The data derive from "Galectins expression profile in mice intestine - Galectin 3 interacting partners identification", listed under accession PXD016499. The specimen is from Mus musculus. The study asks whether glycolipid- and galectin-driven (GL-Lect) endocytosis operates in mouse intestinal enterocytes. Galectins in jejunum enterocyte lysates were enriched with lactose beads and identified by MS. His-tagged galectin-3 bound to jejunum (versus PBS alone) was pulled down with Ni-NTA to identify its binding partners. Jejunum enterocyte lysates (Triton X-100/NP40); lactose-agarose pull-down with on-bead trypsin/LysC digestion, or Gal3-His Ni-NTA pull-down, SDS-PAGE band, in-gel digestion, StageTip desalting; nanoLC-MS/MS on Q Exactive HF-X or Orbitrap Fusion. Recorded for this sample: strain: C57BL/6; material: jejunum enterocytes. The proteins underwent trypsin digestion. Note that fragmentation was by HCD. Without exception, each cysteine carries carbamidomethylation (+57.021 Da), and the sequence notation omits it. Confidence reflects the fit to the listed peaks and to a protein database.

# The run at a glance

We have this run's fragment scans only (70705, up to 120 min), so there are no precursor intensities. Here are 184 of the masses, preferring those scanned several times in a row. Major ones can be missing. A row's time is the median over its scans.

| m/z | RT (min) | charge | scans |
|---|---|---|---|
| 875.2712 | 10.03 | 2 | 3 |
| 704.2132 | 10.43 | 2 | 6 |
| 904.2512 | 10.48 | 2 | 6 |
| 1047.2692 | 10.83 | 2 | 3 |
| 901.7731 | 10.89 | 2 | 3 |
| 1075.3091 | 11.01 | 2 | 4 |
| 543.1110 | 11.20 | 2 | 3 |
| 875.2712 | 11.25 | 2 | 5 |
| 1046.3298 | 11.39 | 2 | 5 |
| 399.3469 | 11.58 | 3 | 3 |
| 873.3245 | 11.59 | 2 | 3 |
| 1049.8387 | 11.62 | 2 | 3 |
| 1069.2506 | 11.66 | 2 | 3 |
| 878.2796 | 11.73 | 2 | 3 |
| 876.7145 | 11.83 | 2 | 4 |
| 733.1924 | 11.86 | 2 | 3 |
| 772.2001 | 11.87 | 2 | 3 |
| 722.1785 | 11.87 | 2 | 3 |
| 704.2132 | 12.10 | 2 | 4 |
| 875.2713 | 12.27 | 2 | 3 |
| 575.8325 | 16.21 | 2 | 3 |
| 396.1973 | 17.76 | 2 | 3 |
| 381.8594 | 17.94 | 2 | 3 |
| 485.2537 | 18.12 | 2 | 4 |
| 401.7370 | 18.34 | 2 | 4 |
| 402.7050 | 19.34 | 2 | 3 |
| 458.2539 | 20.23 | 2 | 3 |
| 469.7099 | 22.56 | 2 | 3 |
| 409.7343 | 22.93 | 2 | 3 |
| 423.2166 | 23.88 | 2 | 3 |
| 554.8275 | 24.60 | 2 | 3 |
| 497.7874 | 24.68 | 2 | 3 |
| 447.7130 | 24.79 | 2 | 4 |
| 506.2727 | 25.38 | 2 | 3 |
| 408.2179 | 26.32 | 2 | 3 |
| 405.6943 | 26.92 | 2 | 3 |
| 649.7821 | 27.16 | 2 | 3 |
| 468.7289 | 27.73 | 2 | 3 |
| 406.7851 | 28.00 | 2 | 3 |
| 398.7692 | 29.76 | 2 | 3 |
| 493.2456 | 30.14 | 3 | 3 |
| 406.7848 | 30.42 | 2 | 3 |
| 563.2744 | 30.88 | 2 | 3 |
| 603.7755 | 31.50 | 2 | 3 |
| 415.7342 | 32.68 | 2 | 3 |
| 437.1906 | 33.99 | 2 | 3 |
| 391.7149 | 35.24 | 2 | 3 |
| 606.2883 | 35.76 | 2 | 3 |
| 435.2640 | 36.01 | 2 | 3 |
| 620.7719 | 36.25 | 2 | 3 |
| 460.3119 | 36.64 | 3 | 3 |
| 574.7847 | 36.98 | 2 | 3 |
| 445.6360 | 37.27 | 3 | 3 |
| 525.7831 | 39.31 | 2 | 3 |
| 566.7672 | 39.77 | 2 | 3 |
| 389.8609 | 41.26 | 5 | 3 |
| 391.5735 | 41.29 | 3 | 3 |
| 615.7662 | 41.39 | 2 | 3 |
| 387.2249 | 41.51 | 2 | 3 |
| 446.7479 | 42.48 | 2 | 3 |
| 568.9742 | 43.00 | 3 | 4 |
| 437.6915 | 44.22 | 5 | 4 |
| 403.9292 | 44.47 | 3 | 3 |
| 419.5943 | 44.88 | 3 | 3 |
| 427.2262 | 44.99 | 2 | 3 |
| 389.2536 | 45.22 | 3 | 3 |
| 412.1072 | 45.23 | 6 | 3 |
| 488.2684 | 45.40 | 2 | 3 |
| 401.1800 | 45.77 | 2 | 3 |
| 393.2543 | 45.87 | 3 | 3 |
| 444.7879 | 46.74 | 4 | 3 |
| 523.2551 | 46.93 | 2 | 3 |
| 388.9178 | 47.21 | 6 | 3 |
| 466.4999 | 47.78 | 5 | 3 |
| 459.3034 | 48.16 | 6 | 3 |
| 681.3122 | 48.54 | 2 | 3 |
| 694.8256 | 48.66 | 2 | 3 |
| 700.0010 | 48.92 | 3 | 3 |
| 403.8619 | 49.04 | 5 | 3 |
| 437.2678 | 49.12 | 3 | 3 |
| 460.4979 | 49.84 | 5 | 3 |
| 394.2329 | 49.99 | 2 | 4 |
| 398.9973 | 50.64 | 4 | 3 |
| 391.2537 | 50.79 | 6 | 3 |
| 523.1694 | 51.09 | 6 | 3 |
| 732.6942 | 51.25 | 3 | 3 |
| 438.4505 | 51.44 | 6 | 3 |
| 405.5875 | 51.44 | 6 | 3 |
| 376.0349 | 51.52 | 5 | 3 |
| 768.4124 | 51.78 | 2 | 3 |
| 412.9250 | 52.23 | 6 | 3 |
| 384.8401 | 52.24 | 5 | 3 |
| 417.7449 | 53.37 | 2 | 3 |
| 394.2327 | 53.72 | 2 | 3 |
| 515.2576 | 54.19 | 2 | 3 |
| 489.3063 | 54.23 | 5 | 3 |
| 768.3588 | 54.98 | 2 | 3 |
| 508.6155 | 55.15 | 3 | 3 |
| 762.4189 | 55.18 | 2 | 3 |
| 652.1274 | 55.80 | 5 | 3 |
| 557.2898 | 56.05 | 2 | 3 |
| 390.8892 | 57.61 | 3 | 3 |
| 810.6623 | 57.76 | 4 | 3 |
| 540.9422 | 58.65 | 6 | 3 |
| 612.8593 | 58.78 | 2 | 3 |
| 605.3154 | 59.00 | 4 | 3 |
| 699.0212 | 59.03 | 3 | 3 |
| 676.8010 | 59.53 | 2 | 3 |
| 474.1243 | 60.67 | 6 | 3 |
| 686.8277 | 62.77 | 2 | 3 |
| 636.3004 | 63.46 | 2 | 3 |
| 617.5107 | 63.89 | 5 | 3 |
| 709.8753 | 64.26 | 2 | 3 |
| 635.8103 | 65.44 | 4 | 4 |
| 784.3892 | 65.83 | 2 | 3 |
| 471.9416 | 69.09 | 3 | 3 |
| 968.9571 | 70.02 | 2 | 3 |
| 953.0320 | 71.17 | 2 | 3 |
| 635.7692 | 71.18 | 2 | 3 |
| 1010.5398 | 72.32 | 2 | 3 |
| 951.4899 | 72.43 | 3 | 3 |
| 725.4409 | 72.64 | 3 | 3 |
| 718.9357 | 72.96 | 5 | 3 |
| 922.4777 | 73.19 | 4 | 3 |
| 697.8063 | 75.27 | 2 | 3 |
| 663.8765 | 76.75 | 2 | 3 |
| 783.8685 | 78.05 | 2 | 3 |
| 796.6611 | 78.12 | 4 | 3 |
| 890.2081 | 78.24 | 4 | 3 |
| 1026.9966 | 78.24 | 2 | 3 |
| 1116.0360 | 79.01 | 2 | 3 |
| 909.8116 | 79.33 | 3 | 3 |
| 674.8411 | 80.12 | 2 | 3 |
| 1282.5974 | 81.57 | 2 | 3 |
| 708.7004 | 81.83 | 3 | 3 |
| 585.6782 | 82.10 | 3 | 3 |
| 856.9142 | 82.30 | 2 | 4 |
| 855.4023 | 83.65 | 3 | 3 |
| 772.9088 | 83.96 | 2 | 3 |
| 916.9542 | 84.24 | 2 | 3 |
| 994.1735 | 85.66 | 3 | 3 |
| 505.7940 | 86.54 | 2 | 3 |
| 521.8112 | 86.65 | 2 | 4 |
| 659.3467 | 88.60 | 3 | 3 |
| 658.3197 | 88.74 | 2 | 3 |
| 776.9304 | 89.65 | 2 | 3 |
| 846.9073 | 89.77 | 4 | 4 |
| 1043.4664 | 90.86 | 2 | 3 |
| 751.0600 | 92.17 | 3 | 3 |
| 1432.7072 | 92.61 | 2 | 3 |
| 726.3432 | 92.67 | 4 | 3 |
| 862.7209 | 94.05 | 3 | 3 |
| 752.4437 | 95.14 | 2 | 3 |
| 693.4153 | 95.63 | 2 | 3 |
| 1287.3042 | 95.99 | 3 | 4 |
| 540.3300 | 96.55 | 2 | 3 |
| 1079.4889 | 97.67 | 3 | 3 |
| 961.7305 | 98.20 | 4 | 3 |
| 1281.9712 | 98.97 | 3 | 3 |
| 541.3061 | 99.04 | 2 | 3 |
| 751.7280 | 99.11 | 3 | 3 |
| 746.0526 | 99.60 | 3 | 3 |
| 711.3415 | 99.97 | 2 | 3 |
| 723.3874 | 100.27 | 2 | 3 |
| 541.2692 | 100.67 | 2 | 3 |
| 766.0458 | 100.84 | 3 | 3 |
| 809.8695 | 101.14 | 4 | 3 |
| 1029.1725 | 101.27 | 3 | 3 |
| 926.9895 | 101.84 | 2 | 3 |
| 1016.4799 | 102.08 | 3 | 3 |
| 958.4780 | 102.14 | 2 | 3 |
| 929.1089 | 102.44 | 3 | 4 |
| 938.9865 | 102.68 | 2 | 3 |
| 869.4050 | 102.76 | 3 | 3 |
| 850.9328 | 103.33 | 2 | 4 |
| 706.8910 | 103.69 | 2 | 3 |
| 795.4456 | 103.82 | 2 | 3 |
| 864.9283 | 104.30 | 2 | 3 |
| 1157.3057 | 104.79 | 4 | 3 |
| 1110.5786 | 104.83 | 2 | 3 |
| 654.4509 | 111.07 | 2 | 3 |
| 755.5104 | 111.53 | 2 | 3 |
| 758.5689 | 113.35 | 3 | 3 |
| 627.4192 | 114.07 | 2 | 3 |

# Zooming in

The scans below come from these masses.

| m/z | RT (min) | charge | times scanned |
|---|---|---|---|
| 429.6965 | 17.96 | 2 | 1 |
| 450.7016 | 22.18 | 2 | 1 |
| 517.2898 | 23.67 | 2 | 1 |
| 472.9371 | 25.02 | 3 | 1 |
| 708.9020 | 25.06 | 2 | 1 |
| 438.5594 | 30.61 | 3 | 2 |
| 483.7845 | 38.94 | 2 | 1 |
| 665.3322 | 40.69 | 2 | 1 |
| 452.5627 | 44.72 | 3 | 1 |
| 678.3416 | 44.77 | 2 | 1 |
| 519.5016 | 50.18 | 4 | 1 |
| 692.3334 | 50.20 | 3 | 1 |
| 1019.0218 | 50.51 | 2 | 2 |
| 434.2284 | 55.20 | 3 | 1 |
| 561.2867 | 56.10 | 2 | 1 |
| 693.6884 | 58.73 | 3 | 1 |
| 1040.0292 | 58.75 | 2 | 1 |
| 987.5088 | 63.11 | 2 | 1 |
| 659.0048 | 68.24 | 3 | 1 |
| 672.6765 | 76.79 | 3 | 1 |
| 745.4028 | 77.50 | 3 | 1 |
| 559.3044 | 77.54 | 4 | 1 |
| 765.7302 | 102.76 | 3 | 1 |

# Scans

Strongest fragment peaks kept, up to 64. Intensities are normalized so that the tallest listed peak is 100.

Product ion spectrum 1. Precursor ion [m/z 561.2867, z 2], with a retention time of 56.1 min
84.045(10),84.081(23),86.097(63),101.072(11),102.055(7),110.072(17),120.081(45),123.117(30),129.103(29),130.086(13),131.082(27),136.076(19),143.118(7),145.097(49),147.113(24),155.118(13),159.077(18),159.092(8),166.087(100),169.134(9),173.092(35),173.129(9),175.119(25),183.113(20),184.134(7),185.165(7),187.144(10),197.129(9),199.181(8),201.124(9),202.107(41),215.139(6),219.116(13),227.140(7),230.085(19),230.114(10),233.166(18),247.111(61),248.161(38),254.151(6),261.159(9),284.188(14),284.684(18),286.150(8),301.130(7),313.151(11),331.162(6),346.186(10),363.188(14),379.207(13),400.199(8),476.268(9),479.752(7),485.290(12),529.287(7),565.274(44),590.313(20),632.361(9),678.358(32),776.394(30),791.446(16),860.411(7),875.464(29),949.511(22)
Proposed peptide: VM[Oxidation]VWNLDTK [99%]
Fragment ions:
mz,ion
147.113,y1
248.161,y2
363.188,y3
476.268,y4
590.313,y5
776.394,y6
875.464,y7
247.111,b2
129.103,y1-H2O
130.086,y1-NH3
183.113,b2-CH4SO
219.116,a2
529.287,p-CH4SO++
400.199,int VWN
84.081,immonium K-NH3
86.097,immonium L/I
159.092,immonium W

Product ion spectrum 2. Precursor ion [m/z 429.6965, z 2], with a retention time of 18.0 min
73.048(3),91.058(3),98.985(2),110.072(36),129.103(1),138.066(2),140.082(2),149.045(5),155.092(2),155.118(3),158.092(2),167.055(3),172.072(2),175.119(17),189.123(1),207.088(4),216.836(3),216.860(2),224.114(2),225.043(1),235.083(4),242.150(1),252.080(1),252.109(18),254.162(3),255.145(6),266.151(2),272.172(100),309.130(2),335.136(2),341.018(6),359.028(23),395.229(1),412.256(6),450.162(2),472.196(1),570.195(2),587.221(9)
Proposed peptide: HNGYDPR [99%]
Fragment ions:
mz,ion
175.119,y1
272.172,y2
252.109,b2
309.130,b3
472.196,b4
587.221,b5
158.092,y1-NH3
254.162,y2-H2O
255.145,y2-NH3
235.083,b2-NH3
570.195,b5-NH3
224.114,a2
172.072,int NG
335.136,int NGY
450.162,int NGYD
110.072,immonium H

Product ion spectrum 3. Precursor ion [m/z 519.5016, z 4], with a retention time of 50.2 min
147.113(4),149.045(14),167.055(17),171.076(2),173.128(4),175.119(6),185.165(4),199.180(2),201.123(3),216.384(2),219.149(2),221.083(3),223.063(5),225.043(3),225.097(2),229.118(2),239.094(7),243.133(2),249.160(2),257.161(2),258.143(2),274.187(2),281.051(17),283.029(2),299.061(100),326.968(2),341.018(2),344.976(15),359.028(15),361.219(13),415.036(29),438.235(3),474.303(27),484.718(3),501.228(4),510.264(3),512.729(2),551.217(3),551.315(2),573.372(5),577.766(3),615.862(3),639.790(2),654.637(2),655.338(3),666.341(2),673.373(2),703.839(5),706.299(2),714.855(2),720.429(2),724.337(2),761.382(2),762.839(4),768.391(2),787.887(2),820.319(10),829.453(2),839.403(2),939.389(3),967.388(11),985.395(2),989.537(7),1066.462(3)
Proposed peptide: not identified

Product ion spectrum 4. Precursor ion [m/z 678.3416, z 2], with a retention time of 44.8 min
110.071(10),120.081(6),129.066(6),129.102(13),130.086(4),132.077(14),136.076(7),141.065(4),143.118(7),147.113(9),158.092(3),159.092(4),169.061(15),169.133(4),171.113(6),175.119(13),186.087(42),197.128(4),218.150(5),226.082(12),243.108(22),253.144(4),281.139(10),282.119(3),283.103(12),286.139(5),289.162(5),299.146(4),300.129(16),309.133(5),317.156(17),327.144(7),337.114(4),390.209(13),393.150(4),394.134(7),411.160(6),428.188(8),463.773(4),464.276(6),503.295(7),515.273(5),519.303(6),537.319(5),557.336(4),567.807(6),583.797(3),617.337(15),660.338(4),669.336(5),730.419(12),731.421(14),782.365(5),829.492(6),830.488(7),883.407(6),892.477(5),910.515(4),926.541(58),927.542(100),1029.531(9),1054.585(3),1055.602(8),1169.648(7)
Proposed peptide: [Acetyl]-FHHTFSPEIAK [30%]
Fragment ions:
mz,ion
147.113,y1
218.150,y2
557.336,y5
892.477,y8
1029.531,y9
515.273,y9++
583.797,y10++
327.144,b2
129.102,y1-H2O
130.086,y1-NH3
309.133,b2-H2O
299.146,a2
669.336,p-H2O++
110.071,immonium H
120.081,immonium F

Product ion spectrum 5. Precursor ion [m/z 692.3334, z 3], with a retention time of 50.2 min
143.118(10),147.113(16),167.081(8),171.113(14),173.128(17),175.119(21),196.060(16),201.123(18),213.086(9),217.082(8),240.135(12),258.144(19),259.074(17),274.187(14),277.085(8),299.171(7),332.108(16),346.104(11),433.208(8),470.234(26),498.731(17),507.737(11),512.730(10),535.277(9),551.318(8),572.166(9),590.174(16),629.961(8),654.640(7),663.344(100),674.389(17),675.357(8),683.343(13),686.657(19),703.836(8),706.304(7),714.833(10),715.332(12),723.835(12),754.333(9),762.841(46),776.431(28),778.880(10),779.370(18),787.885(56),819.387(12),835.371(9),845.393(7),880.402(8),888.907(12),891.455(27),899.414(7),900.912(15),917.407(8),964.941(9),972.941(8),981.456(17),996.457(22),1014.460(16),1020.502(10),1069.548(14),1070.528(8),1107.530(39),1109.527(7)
Proposed peptide: LGQSDPAPLQHQVDIYQK with a calcium ion in place of two protons (+37.947 Da); the site is not settled [90%]
Fragment ions:
mz,ion
147.113,y1
551.318,y4
703.836,y11++
787.885,y13++
845.393,y14++
888.907,y15++
981.456,y17++
654.640,y17+++
171.113,b2
299.171,b3
762.841,b14++
819.387,b15++
900.912,b16++
964.941,b17++
258.144,y2-NH3
778.880,y13-H2O++
779.370,y13-NH3++
880.402,y15-NH3++
972.941,y17-NH3++
754.333,b14-NH3++
143.118,a2
686.657,p-NH3+++

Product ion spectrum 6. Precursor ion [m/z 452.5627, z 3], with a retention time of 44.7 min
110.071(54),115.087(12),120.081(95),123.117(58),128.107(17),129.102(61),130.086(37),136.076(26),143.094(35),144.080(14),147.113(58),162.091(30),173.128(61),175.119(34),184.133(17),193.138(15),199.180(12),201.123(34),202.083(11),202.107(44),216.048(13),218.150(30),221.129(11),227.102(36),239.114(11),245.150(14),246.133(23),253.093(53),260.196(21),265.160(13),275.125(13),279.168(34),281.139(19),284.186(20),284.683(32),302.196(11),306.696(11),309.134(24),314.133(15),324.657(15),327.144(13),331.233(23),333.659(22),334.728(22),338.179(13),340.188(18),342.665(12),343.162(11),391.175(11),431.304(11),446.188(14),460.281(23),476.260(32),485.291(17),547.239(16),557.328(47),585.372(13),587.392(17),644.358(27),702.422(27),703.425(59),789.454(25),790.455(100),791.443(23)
Proposed peptide: [Acetyl]-FHHTFSPEIAK [65%]
Fragment ions:
mz,ion
147.113,y1
218.150,y2
331.233,y3
557.328,y5
279.168,y5++
644.358,y6
327.144,b2
129.102,y1-H2O
130.086,y1-NH3
201.123,y2-NH3
309.134,b2-H2O
446.188,b3-H2O
547.239,b4-H2O
391.175,b6-H2O++
162.091,a1
314.133,int SPE
340.188,int PEI
110.071,immonium H
120.081,immonium F

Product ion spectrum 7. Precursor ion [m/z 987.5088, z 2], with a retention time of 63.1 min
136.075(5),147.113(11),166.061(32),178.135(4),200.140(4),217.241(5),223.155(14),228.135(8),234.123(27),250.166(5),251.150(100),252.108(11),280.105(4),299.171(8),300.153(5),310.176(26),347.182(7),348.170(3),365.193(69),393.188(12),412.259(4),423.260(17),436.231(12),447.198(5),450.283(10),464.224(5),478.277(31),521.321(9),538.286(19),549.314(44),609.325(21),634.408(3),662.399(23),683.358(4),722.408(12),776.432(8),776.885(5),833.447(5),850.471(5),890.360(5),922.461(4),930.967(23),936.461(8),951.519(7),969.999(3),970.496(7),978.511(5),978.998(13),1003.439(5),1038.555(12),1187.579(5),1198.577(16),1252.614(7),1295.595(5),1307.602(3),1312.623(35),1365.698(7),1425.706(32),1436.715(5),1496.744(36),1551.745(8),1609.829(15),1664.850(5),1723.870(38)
Proposed peptide: IHNLALNCSTQLADLYK [99%]
Fragment ions:
mz,ion
147.113,y1
310.176,y2
423.260,y3
538.286,y4
609.325,y5
722.408,y6
850.471,y7
951.519,y8
1038.555,y9
1198.577,y10
1312.623,y11
1425.706,y12
1496.744,y13
1609.829,y14
1723.870,y15
930.967,y16++
251.150,b2
365.193,b3
478.277,b4
549.314,b5
662.399,b6
1252.614,b11
1365.698,b12
683.358,b12++
1551.745,b14
1664.850,b15
833.447,y7-NH3
1295.595,y11-NH3
922.461,y16-NH3++
347.182,b3-H2O
348.170,b3-NH3
223.155,a2
450.283,a4
521.321,a5
634.408,a6
978.511,p-H2O++
978.998,p-NH3++
200.140,int NL-CO
228.135,int NL
252.108,int HN
299.171,int NLA
300.153,int LAD
412.259,int NLAL
436.231,int HNLA
136.075,immonium Y

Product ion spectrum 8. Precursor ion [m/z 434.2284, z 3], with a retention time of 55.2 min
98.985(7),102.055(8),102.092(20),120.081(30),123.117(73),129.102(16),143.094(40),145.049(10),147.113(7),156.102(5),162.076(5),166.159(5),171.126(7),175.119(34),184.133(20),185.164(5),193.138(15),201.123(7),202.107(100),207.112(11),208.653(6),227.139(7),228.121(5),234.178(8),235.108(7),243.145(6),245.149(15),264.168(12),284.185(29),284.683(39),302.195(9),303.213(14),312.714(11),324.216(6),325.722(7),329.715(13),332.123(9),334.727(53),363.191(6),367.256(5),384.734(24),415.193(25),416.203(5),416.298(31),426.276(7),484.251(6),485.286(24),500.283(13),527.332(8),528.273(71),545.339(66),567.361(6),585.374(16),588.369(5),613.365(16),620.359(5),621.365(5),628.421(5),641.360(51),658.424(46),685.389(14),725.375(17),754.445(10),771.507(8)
Proposed peptide: LDSFLPAHLCK [60%]
Fragment ions:
mz,ion
147.113,y1
725.375,y6
363.191,y6++
129.102,y1-H2O
202.107,y3-NH3++
528.273,y9-NH3++
201.123,a2
120.081,immonium F

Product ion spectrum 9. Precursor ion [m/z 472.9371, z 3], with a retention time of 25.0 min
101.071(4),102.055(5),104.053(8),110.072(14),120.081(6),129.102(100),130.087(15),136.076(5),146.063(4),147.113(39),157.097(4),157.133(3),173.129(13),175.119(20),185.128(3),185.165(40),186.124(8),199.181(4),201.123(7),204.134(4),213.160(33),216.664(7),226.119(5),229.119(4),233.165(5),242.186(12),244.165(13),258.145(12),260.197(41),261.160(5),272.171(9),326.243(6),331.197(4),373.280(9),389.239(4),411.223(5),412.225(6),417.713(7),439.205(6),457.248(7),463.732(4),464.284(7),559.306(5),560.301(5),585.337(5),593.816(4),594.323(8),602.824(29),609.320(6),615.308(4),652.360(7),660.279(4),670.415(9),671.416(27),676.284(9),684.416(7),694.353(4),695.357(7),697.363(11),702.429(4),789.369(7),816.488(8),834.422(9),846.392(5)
Proposed peptide: IVSGIIHHTQSPK [99%]
Fragment ions:
mz,ion
147.113,y1
244.165,y2
331.197,y3
560.301,y5
697.363,y6
834.422,y7
417.713,y7++
559.306,y10++
602.824,y11++
652.360,y12++
213.160,b2
129.102,y1-H2O
130.087,y1-NH3
157.097,y3-H2O++
593.816,y11-H2O++
702.429,b7-H2O
185.165,a2
258.145,int SGI
101.071,immonium Q
110.072,immonium H

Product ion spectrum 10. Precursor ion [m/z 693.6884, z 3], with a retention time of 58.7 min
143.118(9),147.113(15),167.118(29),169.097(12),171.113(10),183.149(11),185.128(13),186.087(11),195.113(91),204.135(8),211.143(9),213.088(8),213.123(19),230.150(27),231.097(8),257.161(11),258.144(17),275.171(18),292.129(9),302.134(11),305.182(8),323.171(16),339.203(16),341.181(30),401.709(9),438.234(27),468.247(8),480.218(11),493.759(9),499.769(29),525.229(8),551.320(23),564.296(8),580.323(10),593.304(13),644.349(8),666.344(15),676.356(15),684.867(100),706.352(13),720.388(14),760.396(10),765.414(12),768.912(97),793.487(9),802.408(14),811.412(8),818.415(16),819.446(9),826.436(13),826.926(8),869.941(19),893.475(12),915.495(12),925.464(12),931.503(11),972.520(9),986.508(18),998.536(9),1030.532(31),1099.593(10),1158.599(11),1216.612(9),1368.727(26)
Proposed peptide: [Acetyl]-LGQSDPAPLQHQVDIYQK [85%]
Fragment ions:
mz,ion
147.113,y1
275.171,y2
438.234,y3
551.320,y4
666.344,y5
765.414,y6
893.475,y7
1030.532,y8
1158.599,y9
1368.727,y11
684.867,y11++
720.388,y12++
768.912,y13++
869.941,y15++
213.123,b2
341.181,b3
257.161,y2-H2O
258.144,y2-NH3
676.356,y11-NH3++
760.396,y13-NH3++
925.464,y16-NH3++
195.113,b2-H2O
323.171,b3-H2O
525.229,b5-H2O
185.128,a2
169.097,int PA
183.149,int PL-CO
186.087,int GQ
211.143,int PL
213.088,int DP
292.129,int YQ
339.203,int PLQ
480.218,int HQVD
644.349,int PAPLQH

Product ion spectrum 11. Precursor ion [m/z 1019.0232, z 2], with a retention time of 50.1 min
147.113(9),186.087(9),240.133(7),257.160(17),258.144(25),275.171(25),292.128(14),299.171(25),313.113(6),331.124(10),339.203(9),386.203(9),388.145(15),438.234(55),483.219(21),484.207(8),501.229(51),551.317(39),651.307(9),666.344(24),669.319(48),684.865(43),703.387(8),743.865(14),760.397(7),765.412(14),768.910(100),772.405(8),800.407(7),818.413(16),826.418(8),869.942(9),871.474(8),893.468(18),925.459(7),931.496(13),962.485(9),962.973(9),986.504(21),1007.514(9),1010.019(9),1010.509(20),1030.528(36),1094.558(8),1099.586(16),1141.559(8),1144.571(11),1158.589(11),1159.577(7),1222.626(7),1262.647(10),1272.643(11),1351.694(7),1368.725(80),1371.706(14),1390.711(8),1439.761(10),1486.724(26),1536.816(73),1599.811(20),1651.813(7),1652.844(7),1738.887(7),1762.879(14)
Compared with scan 5, this peptide measures about 37.95 Da lighter. Shared peaks include scan 5's b3, y1 and y4. Shifted by that mass, divided by the ion's charge: that scan's b14++ to 743.865, b15++ to 800.407, y11++ to 684.865, y13++ to 768.910, y14++ to 826.418.
Proposed peptide: LGQSDPAPLQHQVDIYQK [99%]
Fragment ions:
mz,ion
147.113,y1
275.171,y2
438.234,y3
551.317,y4
666.344,y5
765.412,y6
893.468,y7
1030.528,y8
1158.589,y9
1368.725,y11
684.865,y11++
1439.761,y12
1536.816,y13
768.910,y13++
826.418,y14++
1738.887,y15
869.942,y15++
962.485,y17++
299.171,b3
386.203,b4
501.229,b5
669.319,b7
1007.514,b10
1144.571,b11
1371.706,b13
1486.724,b14
743.865,b14++
1599.811,b15
800.407,b15++
1762.879,b16
257.160,y2-H2O
258.144,y2-NH3
1141.559,y9-NH3
1351.694,y11-NH3
760.397,y13-NH3++
925.459,y16-NH3++
483.219,b5-H2O
484.207,b5-NH3
651.307,b7-H2O
1010.019,p-H2O++
1010.509,p-NH3++
186.087,int GQ
292.128,int YQ
313.113,int QSD-H2O
331.124,int QSD
339.203,int PLQ
388.145,int GQSD
703.387,int PLQHQV

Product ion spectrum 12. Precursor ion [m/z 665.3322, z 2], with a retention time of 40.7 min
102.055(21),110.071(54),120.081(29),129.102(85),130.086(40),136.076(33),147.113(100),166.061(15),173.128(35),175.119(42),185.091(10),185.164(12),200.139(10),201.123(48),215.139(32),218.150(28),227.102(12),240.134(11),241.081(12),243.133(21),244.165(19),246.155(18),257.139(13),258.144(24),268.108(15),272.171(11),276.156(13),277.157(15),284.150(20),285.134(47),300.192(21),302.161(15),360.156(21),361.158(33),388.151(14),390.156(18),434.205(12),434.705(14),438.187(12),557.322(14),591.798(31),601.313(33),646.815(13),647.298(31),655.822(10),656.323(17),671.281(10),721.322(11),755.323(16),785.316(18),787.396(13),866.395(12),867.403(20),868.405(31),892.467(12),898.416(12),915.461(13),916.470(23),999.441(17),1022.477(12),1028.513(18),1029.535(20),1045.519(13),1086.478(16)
Proposed peptide: FHH[Oxidation]TFSPEIAK [75%]
Fragment ions:
mz,ion
147.113,y1
218.150,y2
557.322,y5
892.467,y8
1045.519,y9
591.798,y10++
285.134,b2
438.187,b3
129.102,y1-H2O
130.086,y1-NH3
200.139,y2-H2O
201.123,y2-NH3
1028.513,y9-NH3
755.323,b6-H2O
257.139,a2
656.323,p-H2O++
102.055,immonium E
110.071,immonium H
120.081,immonium F

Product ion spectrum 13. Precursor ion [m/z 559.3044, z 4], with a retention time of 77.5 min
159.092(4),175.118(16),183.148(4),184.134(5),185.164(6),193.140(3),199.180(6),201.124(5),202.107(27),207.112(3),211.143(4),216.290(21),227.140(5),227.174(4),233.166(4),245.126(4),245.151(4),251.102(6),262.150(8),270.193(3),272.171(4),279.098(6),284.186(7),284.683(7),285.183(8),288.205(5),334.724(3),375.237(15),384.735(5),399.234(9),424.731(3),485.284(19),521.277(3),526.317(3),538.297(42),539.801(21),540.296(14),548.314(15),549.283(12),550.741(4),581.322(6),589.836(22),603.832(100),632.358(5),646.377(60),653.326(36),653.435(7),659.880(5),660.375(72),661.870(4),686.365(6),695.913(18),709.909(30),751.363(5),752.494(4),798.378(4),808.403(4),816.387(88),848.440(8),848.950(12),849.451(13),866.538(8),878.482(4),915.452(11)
Proposed peptide: RLEPSERPLQIVYDYLSR [99%]
Fragment ions:
mz,ion
175.118,y1
262.150,y2
375.237,y3
538.297,y4
653.326,y5
816.387,y6
915.452,y7
270.193,b2
399.234,b3
539.801,b9++
603.832,b10++
660.375,b11++
709.909,b12++
848.950,b14++
245.126,y2-NH3
521.277,y4-NH3
798.378,y6-H2O
183.148,int PL-CO
201.124,int LS
211.143,int PL
251.102,int YD-CO
279.098,int YD
849.451,b14++ M+1

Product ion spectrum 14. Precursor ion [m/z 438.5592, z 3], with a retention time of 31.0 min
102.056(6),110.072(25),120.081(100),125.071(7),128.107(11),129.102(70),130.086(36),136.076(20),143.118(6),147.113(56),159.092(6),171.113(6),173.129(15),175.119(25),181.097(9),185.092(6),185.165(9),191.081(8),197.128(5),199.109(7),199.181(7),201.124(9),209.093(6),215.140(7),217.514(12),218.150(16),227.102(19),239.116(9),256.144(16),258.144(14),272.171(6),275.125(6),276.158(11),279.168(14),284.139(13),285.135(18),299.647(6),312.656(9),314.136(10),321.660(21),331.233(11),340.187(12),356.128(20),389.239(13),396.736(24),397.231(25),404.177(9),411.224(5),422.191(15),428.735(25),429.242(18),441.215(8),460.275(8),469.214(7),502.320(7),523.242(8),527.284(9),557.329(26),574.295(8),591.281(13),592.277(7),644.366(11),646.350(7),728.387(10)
Proposed peptide: FHHTFSPEIAK [99%]
Fragment ions:
mz,ion
147.113,y1
218.150,y2
331.233,y3
460.275,y4
557.329,y5
279.168,y5++
644.366,y6
285.135,b2
422.191,b3
523.242,b4
129.102,y1-H2O
130.086,y1-NH3
201.124,y2-NH3
314.136,int SPE
340.187,int PEI
411.224,int PEIA
102.056,immonium E
110.072,immonium H
120.081,immonium F

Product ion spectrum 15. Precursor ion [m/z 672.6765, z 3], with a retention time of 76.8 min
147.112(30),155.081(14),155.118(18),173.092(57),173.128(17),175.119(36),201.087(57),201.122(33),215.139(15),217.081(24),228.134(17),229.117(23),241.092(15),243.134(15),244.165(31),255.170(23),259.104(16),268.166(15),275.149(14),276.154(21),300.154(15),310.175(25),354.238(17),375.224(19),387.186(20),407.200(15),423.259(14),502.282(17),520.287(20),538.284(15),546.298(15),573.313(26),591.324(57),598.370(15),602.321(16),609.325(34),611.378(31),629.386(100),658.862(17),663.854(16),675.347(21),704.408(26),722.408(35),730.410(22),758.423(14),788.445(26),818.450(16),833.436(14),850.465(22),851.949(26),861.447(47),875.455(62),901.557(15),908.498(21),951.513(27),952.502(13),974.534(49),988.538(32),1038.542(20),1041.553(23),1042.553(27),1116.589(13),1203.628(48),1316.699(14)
Against scan 7, the neutral mass is about 42.00 Da heavier. The peaks in common include scan 7's y2, y3, y4, y5, y6, y7, y8 and y9. Shifted by that mass: that scan's b3 to 407.200, b4 to 520.287, b5 to 591.324, b6 to 704.408.
Proposed peptide: [Acetyl]-IHNLALNCSTQLADLYK [85%]
Fragment ions:
mz,ion
147.112,y1
310.175,y2
423.259,y3
538.284,y4
609.325,y5
722.408,y6
850.465,y7
951.513,y8
1038.542,y9
407.200,b3
520.287,b4
591.324,b5
704.408,b6
818.450,b7
833.436,y7-NH3
275.149,b2-H2O
573.313,b5-H2O
300.154,int LAD

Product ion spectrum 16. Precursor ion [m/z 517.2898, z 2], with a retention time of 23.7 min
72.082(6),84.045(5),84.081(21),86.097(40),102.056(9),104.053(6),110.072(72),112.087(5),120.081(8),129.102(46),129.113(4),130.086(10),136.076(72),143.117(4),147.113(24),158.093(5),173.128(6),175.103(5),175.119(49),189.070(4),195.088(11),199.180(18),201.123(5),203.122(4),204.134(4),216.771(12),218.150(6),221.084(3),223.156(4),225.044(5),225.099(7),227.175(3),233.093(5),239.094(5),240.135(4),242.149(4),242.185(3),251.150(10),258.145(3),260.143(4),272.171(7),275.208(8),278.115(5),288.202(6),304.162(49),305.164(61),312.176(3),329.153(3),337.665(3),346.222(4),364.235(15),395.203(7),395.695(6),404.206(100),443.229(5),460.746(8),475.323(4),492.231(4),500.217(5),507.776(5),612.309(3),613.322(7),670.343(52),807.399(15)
Proposed peptide: ILHGGMIHR [99%]
Fragment ions:
mz,ion
175.119,y1
312.176,y2
613.322,y5
670.343,y6
807.399,y7
404.206,y7++
460.746,y8++
227.175,b2
364.235,b3
305.164,b6++
158.093,y1-NH3
395.695,y7-NH3++
346.222,b3-H2O
199.180,a2
189.070,int GM
195.088,int HG
223.156,int LH-CO
251.150,int LH
86.097,immonium L/I
104.053,immonium M
110.072,immonium H
112.087,immonium R-NH3
129.113,immonium R

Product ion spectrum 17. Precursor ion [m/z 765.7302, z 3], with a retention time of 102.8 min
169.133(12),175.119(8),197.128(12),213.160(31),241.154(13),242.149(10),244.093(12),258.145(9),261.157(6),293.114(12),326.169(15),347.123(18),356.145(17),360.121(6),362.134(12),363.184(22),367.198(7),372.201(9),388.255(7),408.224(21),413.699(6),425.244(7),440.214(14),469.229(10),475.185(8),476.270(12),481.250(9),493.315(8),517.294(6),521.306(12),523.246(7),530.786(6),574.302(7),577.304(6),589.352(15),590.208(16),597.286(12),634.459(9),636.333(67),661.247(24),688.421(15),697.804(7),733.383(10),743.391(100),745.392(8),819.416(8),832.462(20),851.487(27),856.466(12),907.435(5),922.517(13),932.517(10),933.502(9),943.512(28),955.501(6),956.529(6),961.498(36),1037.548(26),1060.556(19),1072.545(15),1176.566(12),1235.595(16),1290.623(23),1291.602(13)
Proposed peptide: [Delta:H(2)C(2)]-LGPGGLDPVEVYESLPEELQK [85%]
Fragment ions:
mz,ion
388.255,y3
517.294,y4
743.391,y6
372.201,y6++
856.466,y7
943.512,y8
1072.545,y9
1235.595,y10
197.128,b2
408.224,b5
521.306,b6
636.333,b7
733.383,b8
832.462,b9
961.498,b10
1060.556,b11
258.145,y2-NH3
169.133,a2
493.315,a6
933.502,a10
242.149,int LQ
293.114,int YE
326.169,int LDP
356.145,int PEE
440.214,int PGGLD
469.229,int LPEE
597.286,int PEELQ

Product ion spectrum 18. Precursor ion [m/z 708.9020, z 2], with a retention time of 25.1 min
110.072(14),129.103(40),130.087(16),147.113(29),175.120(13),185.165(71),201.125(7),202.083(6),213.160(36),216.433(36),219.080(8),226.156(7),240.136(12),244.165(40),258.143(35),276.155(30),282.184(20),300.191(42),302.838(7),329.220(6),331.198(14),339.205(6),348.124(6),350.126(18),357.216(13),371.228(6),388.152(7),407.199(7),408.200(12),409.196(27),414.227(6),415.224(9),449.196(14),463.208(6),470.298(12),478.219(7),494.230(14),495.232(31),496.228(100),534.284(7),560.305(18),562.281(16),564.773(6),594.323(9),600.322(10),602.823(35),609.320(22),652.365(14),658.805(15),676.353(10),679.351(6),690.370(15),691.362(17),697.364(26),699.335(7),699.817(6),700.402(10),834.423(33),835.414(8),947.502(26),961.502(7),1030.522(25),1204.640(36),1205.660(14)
The same neutral mass as scan 9, at another charge and at about the same time. The peaks in common include that scan's y1, y2, y3, y5, y6, y7, y11++ and y12++.
Proposed peptide: IVSGIIHHTQSPK [99%]
Fragment ions:
mz,ion
147.113,y1
244.165,y2
331.198,y3
560.305,y5
697.364,y6
834.423,y7
947.502,y8
1204.640,y11
602.823,y11++
652.365,y12++
213.160,b2
300.191,b3
357.216,b4
470.298,b5
129.103,y1-H2O
130.087,y1-NH3
226.156,y2-H2O
679.351,y6-H2O
409.196,y7-NH3++
282.184,b3-H2O
339.205,b4-H2O
185.165,a2
329.220,a4
240.136,int SGI-H2O
258.143,int SGI
371.228,int SGII
110.072,immonium H

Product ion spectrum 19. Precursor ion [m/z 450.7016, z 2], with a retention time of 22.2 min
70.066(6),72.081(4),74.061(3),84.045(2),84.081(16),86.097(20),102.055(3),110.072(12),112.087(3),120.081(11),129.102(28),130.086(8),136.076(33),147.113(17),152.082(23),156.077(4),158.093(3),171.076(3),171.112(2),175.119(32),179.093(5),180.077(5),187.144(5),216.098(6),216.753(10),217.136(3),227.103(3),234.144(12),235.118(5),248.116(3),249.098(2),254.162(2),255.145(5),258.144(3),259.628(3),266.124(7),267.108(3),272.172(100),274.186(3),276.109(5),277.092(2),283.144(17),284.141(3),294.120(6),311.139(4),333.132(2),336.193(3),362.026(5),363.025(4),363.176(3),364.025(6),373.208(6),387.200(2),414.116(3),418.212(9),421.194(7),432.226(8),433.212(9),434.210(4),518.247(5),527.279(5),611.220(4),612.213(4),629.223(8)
Compared with scan 2, this peptide measures about 42.01 Da heavier. Shared peaks include scan 2's y1 and y2. Moved by the same mass: scan 2's b2 to 294.120.
Proposed peptide: [Acetyl]-HNGYDPR [90%]
Fragment ions:
mz,ion
175.119,y1
272.172,y2
387.200,y3
180.077,b1
294.120,b2
158.093,y1-NH3
254.162,y2-H2O
255.145,y2-NH3
276.109,b2-H2O
277.092,b2-NH3
333.132,b3-H2O
611.220,b5-H2O
152.082,a1
266.124,a2
70.066,immonium P
110.072,immonium H
112.087,immonium R-NH3
136.076,immonium Y

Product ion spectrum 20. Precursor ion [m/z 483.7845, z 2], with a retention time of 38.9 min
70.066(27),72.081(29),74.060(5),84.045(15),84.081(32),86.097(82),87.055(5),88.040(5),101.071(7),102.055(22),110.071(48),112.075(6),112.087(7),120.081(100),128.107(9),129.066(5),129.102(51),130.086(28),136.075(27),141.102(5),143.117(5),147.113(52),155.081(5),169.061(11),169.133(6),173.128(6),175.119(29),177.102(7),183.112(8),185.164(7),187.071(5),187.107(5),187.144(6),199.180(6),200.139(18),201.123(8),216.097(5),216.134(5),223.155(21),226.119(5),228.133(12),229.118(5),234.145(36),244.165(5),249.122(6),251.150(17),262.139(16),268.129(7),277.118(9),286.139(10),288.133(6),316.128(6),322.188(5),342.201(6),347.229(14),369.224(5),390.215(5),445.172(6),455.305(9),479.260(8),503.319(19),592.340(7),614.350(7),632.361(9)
Proposed peptide: HIEVLIDK [99%]
Fragment ions:
mz,ion
147.113,y1
262.139,y2
251.150,b2
479.260,b4
592.340,b5
129.102,y1-H2O
130.086,y1-NH3
223.155,a2
342.201,int IEV
72.081,immonium V
84.045,immonium E-H2O
84.081,immonium K-NH3
86.097,immonium L/I
88.040,immonium D
102.055,immonium E
110.071,immonium H

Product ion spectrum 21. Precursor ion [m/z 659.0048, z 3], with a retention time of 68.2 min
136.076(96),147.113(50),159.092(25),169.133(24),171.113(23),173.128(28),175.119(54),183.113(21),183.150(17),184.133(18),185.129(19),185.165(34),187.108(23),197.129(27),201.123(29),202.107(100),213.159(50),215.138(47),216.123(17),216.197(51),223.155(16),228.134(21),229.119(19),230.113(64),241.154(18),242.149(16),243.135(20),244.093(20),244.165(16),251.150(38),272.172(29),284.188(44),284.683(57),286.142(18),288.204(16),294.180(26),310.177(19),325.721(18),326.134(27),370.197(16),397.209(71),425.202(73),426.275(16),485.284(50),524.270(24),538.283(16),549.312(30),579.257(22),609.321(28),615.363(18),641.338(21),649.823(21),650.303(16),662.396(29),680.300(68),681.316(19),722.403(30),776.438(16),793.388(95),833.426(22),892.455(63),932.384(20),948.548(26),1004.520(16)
Proposed peptide: IHNLALNCSTQ[Deamidated]LADLYK [45%] / IHNLALNCSTQLADLYK selected as M+1 [25%] / IHNLALN[Deamidated]CSTQLADLYK [15%]
Fragment ions (top candidate):
mz,ion
147.113,y1
310.177,y2
538.283,y4
609.321,y5
722.403,y6
251.150,b2
549.312,b5
662.396,b6
776.438,b7
833.426,b15++
223.155,a2
136.076,immonium Y

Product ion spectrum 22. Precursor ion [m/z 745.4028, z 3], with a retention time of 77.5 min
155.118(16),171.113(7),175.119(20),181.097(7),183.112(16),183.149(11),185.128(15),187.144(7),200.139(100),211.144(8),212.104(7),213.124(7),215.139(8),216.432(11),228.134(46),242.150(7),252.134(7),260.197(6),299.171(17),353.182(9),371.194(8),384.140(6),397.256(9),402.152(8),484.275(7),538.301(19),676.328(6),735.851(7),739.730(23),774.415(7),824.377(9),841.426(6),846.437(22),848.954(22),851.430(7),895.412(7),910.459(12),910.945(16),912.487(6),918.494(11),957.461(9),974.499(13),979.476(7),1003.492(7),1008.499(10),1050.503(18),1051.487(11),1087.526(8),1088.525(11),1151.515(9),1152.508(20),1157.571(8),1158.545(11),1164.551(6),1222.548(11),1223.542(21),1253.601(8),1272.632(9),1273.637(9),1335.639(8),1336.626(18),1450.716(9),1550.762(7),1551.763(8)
The same neutral mass as scan 13, at another charge and at about the same time. Shared peaks include scan 13's b14++, y1 and y4.
Proposed peptide: RLEPSERPLQIVYDYLSR [60%]
Fragment ions:
mz,ion
175.119,y1
538.301,y4
918.494,y15++
848.954,b14++
974.499,y16-NH3++
851.430,b7-NH3
739.730,p-NH3+++

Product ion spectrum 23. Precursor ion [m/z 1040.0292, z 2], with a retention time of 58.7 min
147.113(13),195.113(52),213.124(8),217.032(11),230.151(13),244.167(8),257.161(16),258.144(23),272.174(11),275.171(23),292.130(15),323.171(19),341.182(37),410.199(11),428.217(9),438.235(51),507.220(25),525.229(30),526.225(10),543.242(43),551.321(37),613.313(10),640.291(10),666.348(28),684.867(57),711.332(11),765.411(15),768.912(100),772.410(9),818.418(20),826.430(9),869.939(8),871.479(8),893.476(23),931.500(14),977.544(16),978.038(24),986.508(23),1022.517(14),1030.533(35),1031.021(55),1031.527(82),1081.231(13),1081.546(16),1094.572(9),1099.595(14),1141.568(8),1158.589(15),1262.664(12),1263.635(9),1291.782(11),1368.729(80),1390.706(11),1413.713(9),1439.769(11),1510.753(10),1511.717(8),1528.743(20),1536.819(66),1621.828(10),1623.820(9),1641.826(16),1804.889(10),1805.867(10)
Same neutral mass as scan 10, at another charge and at about the same time. The peaks in common include scan 10's y6, y7, y8, y9, y11, y11++, y13++ and y15++.
Proposed peptide: [Acetyl]-LGQSDPAPLQHQVDIYQK [75%]
Fragment ions:
mz,ion
147.113,y1
275.171,y2
438.235,y3
551.321,y4
666.348,y5
765.411,y6
893.476,y7
1030.533,y8
1158.589,y9
1368.729,y11
684.867,y11++
1439.769,y12
1536.819,y13
768.912,y13++
826.430,y14++
869.939,y15++
213.124,b2
341.182,b3
428.217,b4
543.242,b5
640.291,b6
711.332,b7
1413.713,b13
1528.743,b14
1641.826,b15
1804.889,b16
257.161,y2-H2O
258.144,y2-NH3
1141.568,y9-NH3
195.113,b2-H2O
323.171,b3-H2O
410.199,b4-H2O
525.229,b5-H2O
1511.717,b14-NH3
1623.820,b15-H2O
1031.021,p-H2O++
1031.527,p-NH3++
292.130,int YQ

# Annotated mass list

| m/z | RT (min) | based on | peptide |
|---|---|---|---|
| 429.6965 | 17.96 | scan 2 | HNGYDPR |
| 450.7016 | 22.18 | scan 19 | [Acetyl]-HNGYDPR |
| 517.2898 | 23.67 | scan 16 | ILHGGMIHR |
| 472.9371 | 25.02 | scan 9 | IVSGIIHHTQSPK |
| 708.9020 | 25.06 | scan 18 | IVSGIIHHTQSPK |
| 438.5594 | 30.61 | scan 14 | FHHTFSPEIAK |
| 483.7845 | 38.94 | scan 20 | HIEVLIDK |
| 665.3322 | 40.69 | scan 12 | FHH[Oxidation]TFSPEIAK (uncertain) |
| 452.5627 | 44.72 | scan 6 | [Acetyl]-FHHTFSPEIAK (uncertain) |
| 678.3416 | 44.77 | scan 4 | [Acetyl]-FHHTFSPEIAK (only a guess) |
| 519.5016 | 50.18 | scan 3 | not assigned |
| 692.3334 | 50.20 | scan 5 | LGQSDPAPLQHQVDIYQK plus a calcium ion in place of two protons (+37.947 Da), site not determined |
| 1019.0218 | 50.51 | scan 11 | LGQSDPAPLQHQVDIYQK |
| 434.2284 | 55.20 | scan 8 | LDSFLPAHLCK (uncertain) |
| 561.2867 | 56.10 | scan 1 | VM[Oxidation]VWNLDTK |
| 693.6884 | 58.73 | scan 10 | [Acetyl]-LGQSDPAPLQHQVDIYQK |
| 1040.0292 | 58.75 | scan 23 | [Acetyl]-LGQSDPAPLQHQVDIYQK (uncertain) |
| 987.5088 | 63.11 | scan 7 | IHNLALNCSTQLADLYK |
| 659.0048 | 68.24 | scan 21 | IHNLALNCSTQ[Deamidated]LADLYK (modification uncertain) |
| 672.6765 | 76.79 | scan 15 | [Acetyl]-IHNLALNCSTQLADLYK |
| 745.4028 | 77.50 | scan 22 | RLEPSERPLQIVYDYLSR (uncertain) |
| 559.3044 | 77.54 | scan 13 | RLEPSERPLQIVYDYLSR |
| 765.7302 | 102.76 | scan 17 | [Delta:H(2)C(2)]-LGPGGLDPVEVYESLPEELQK |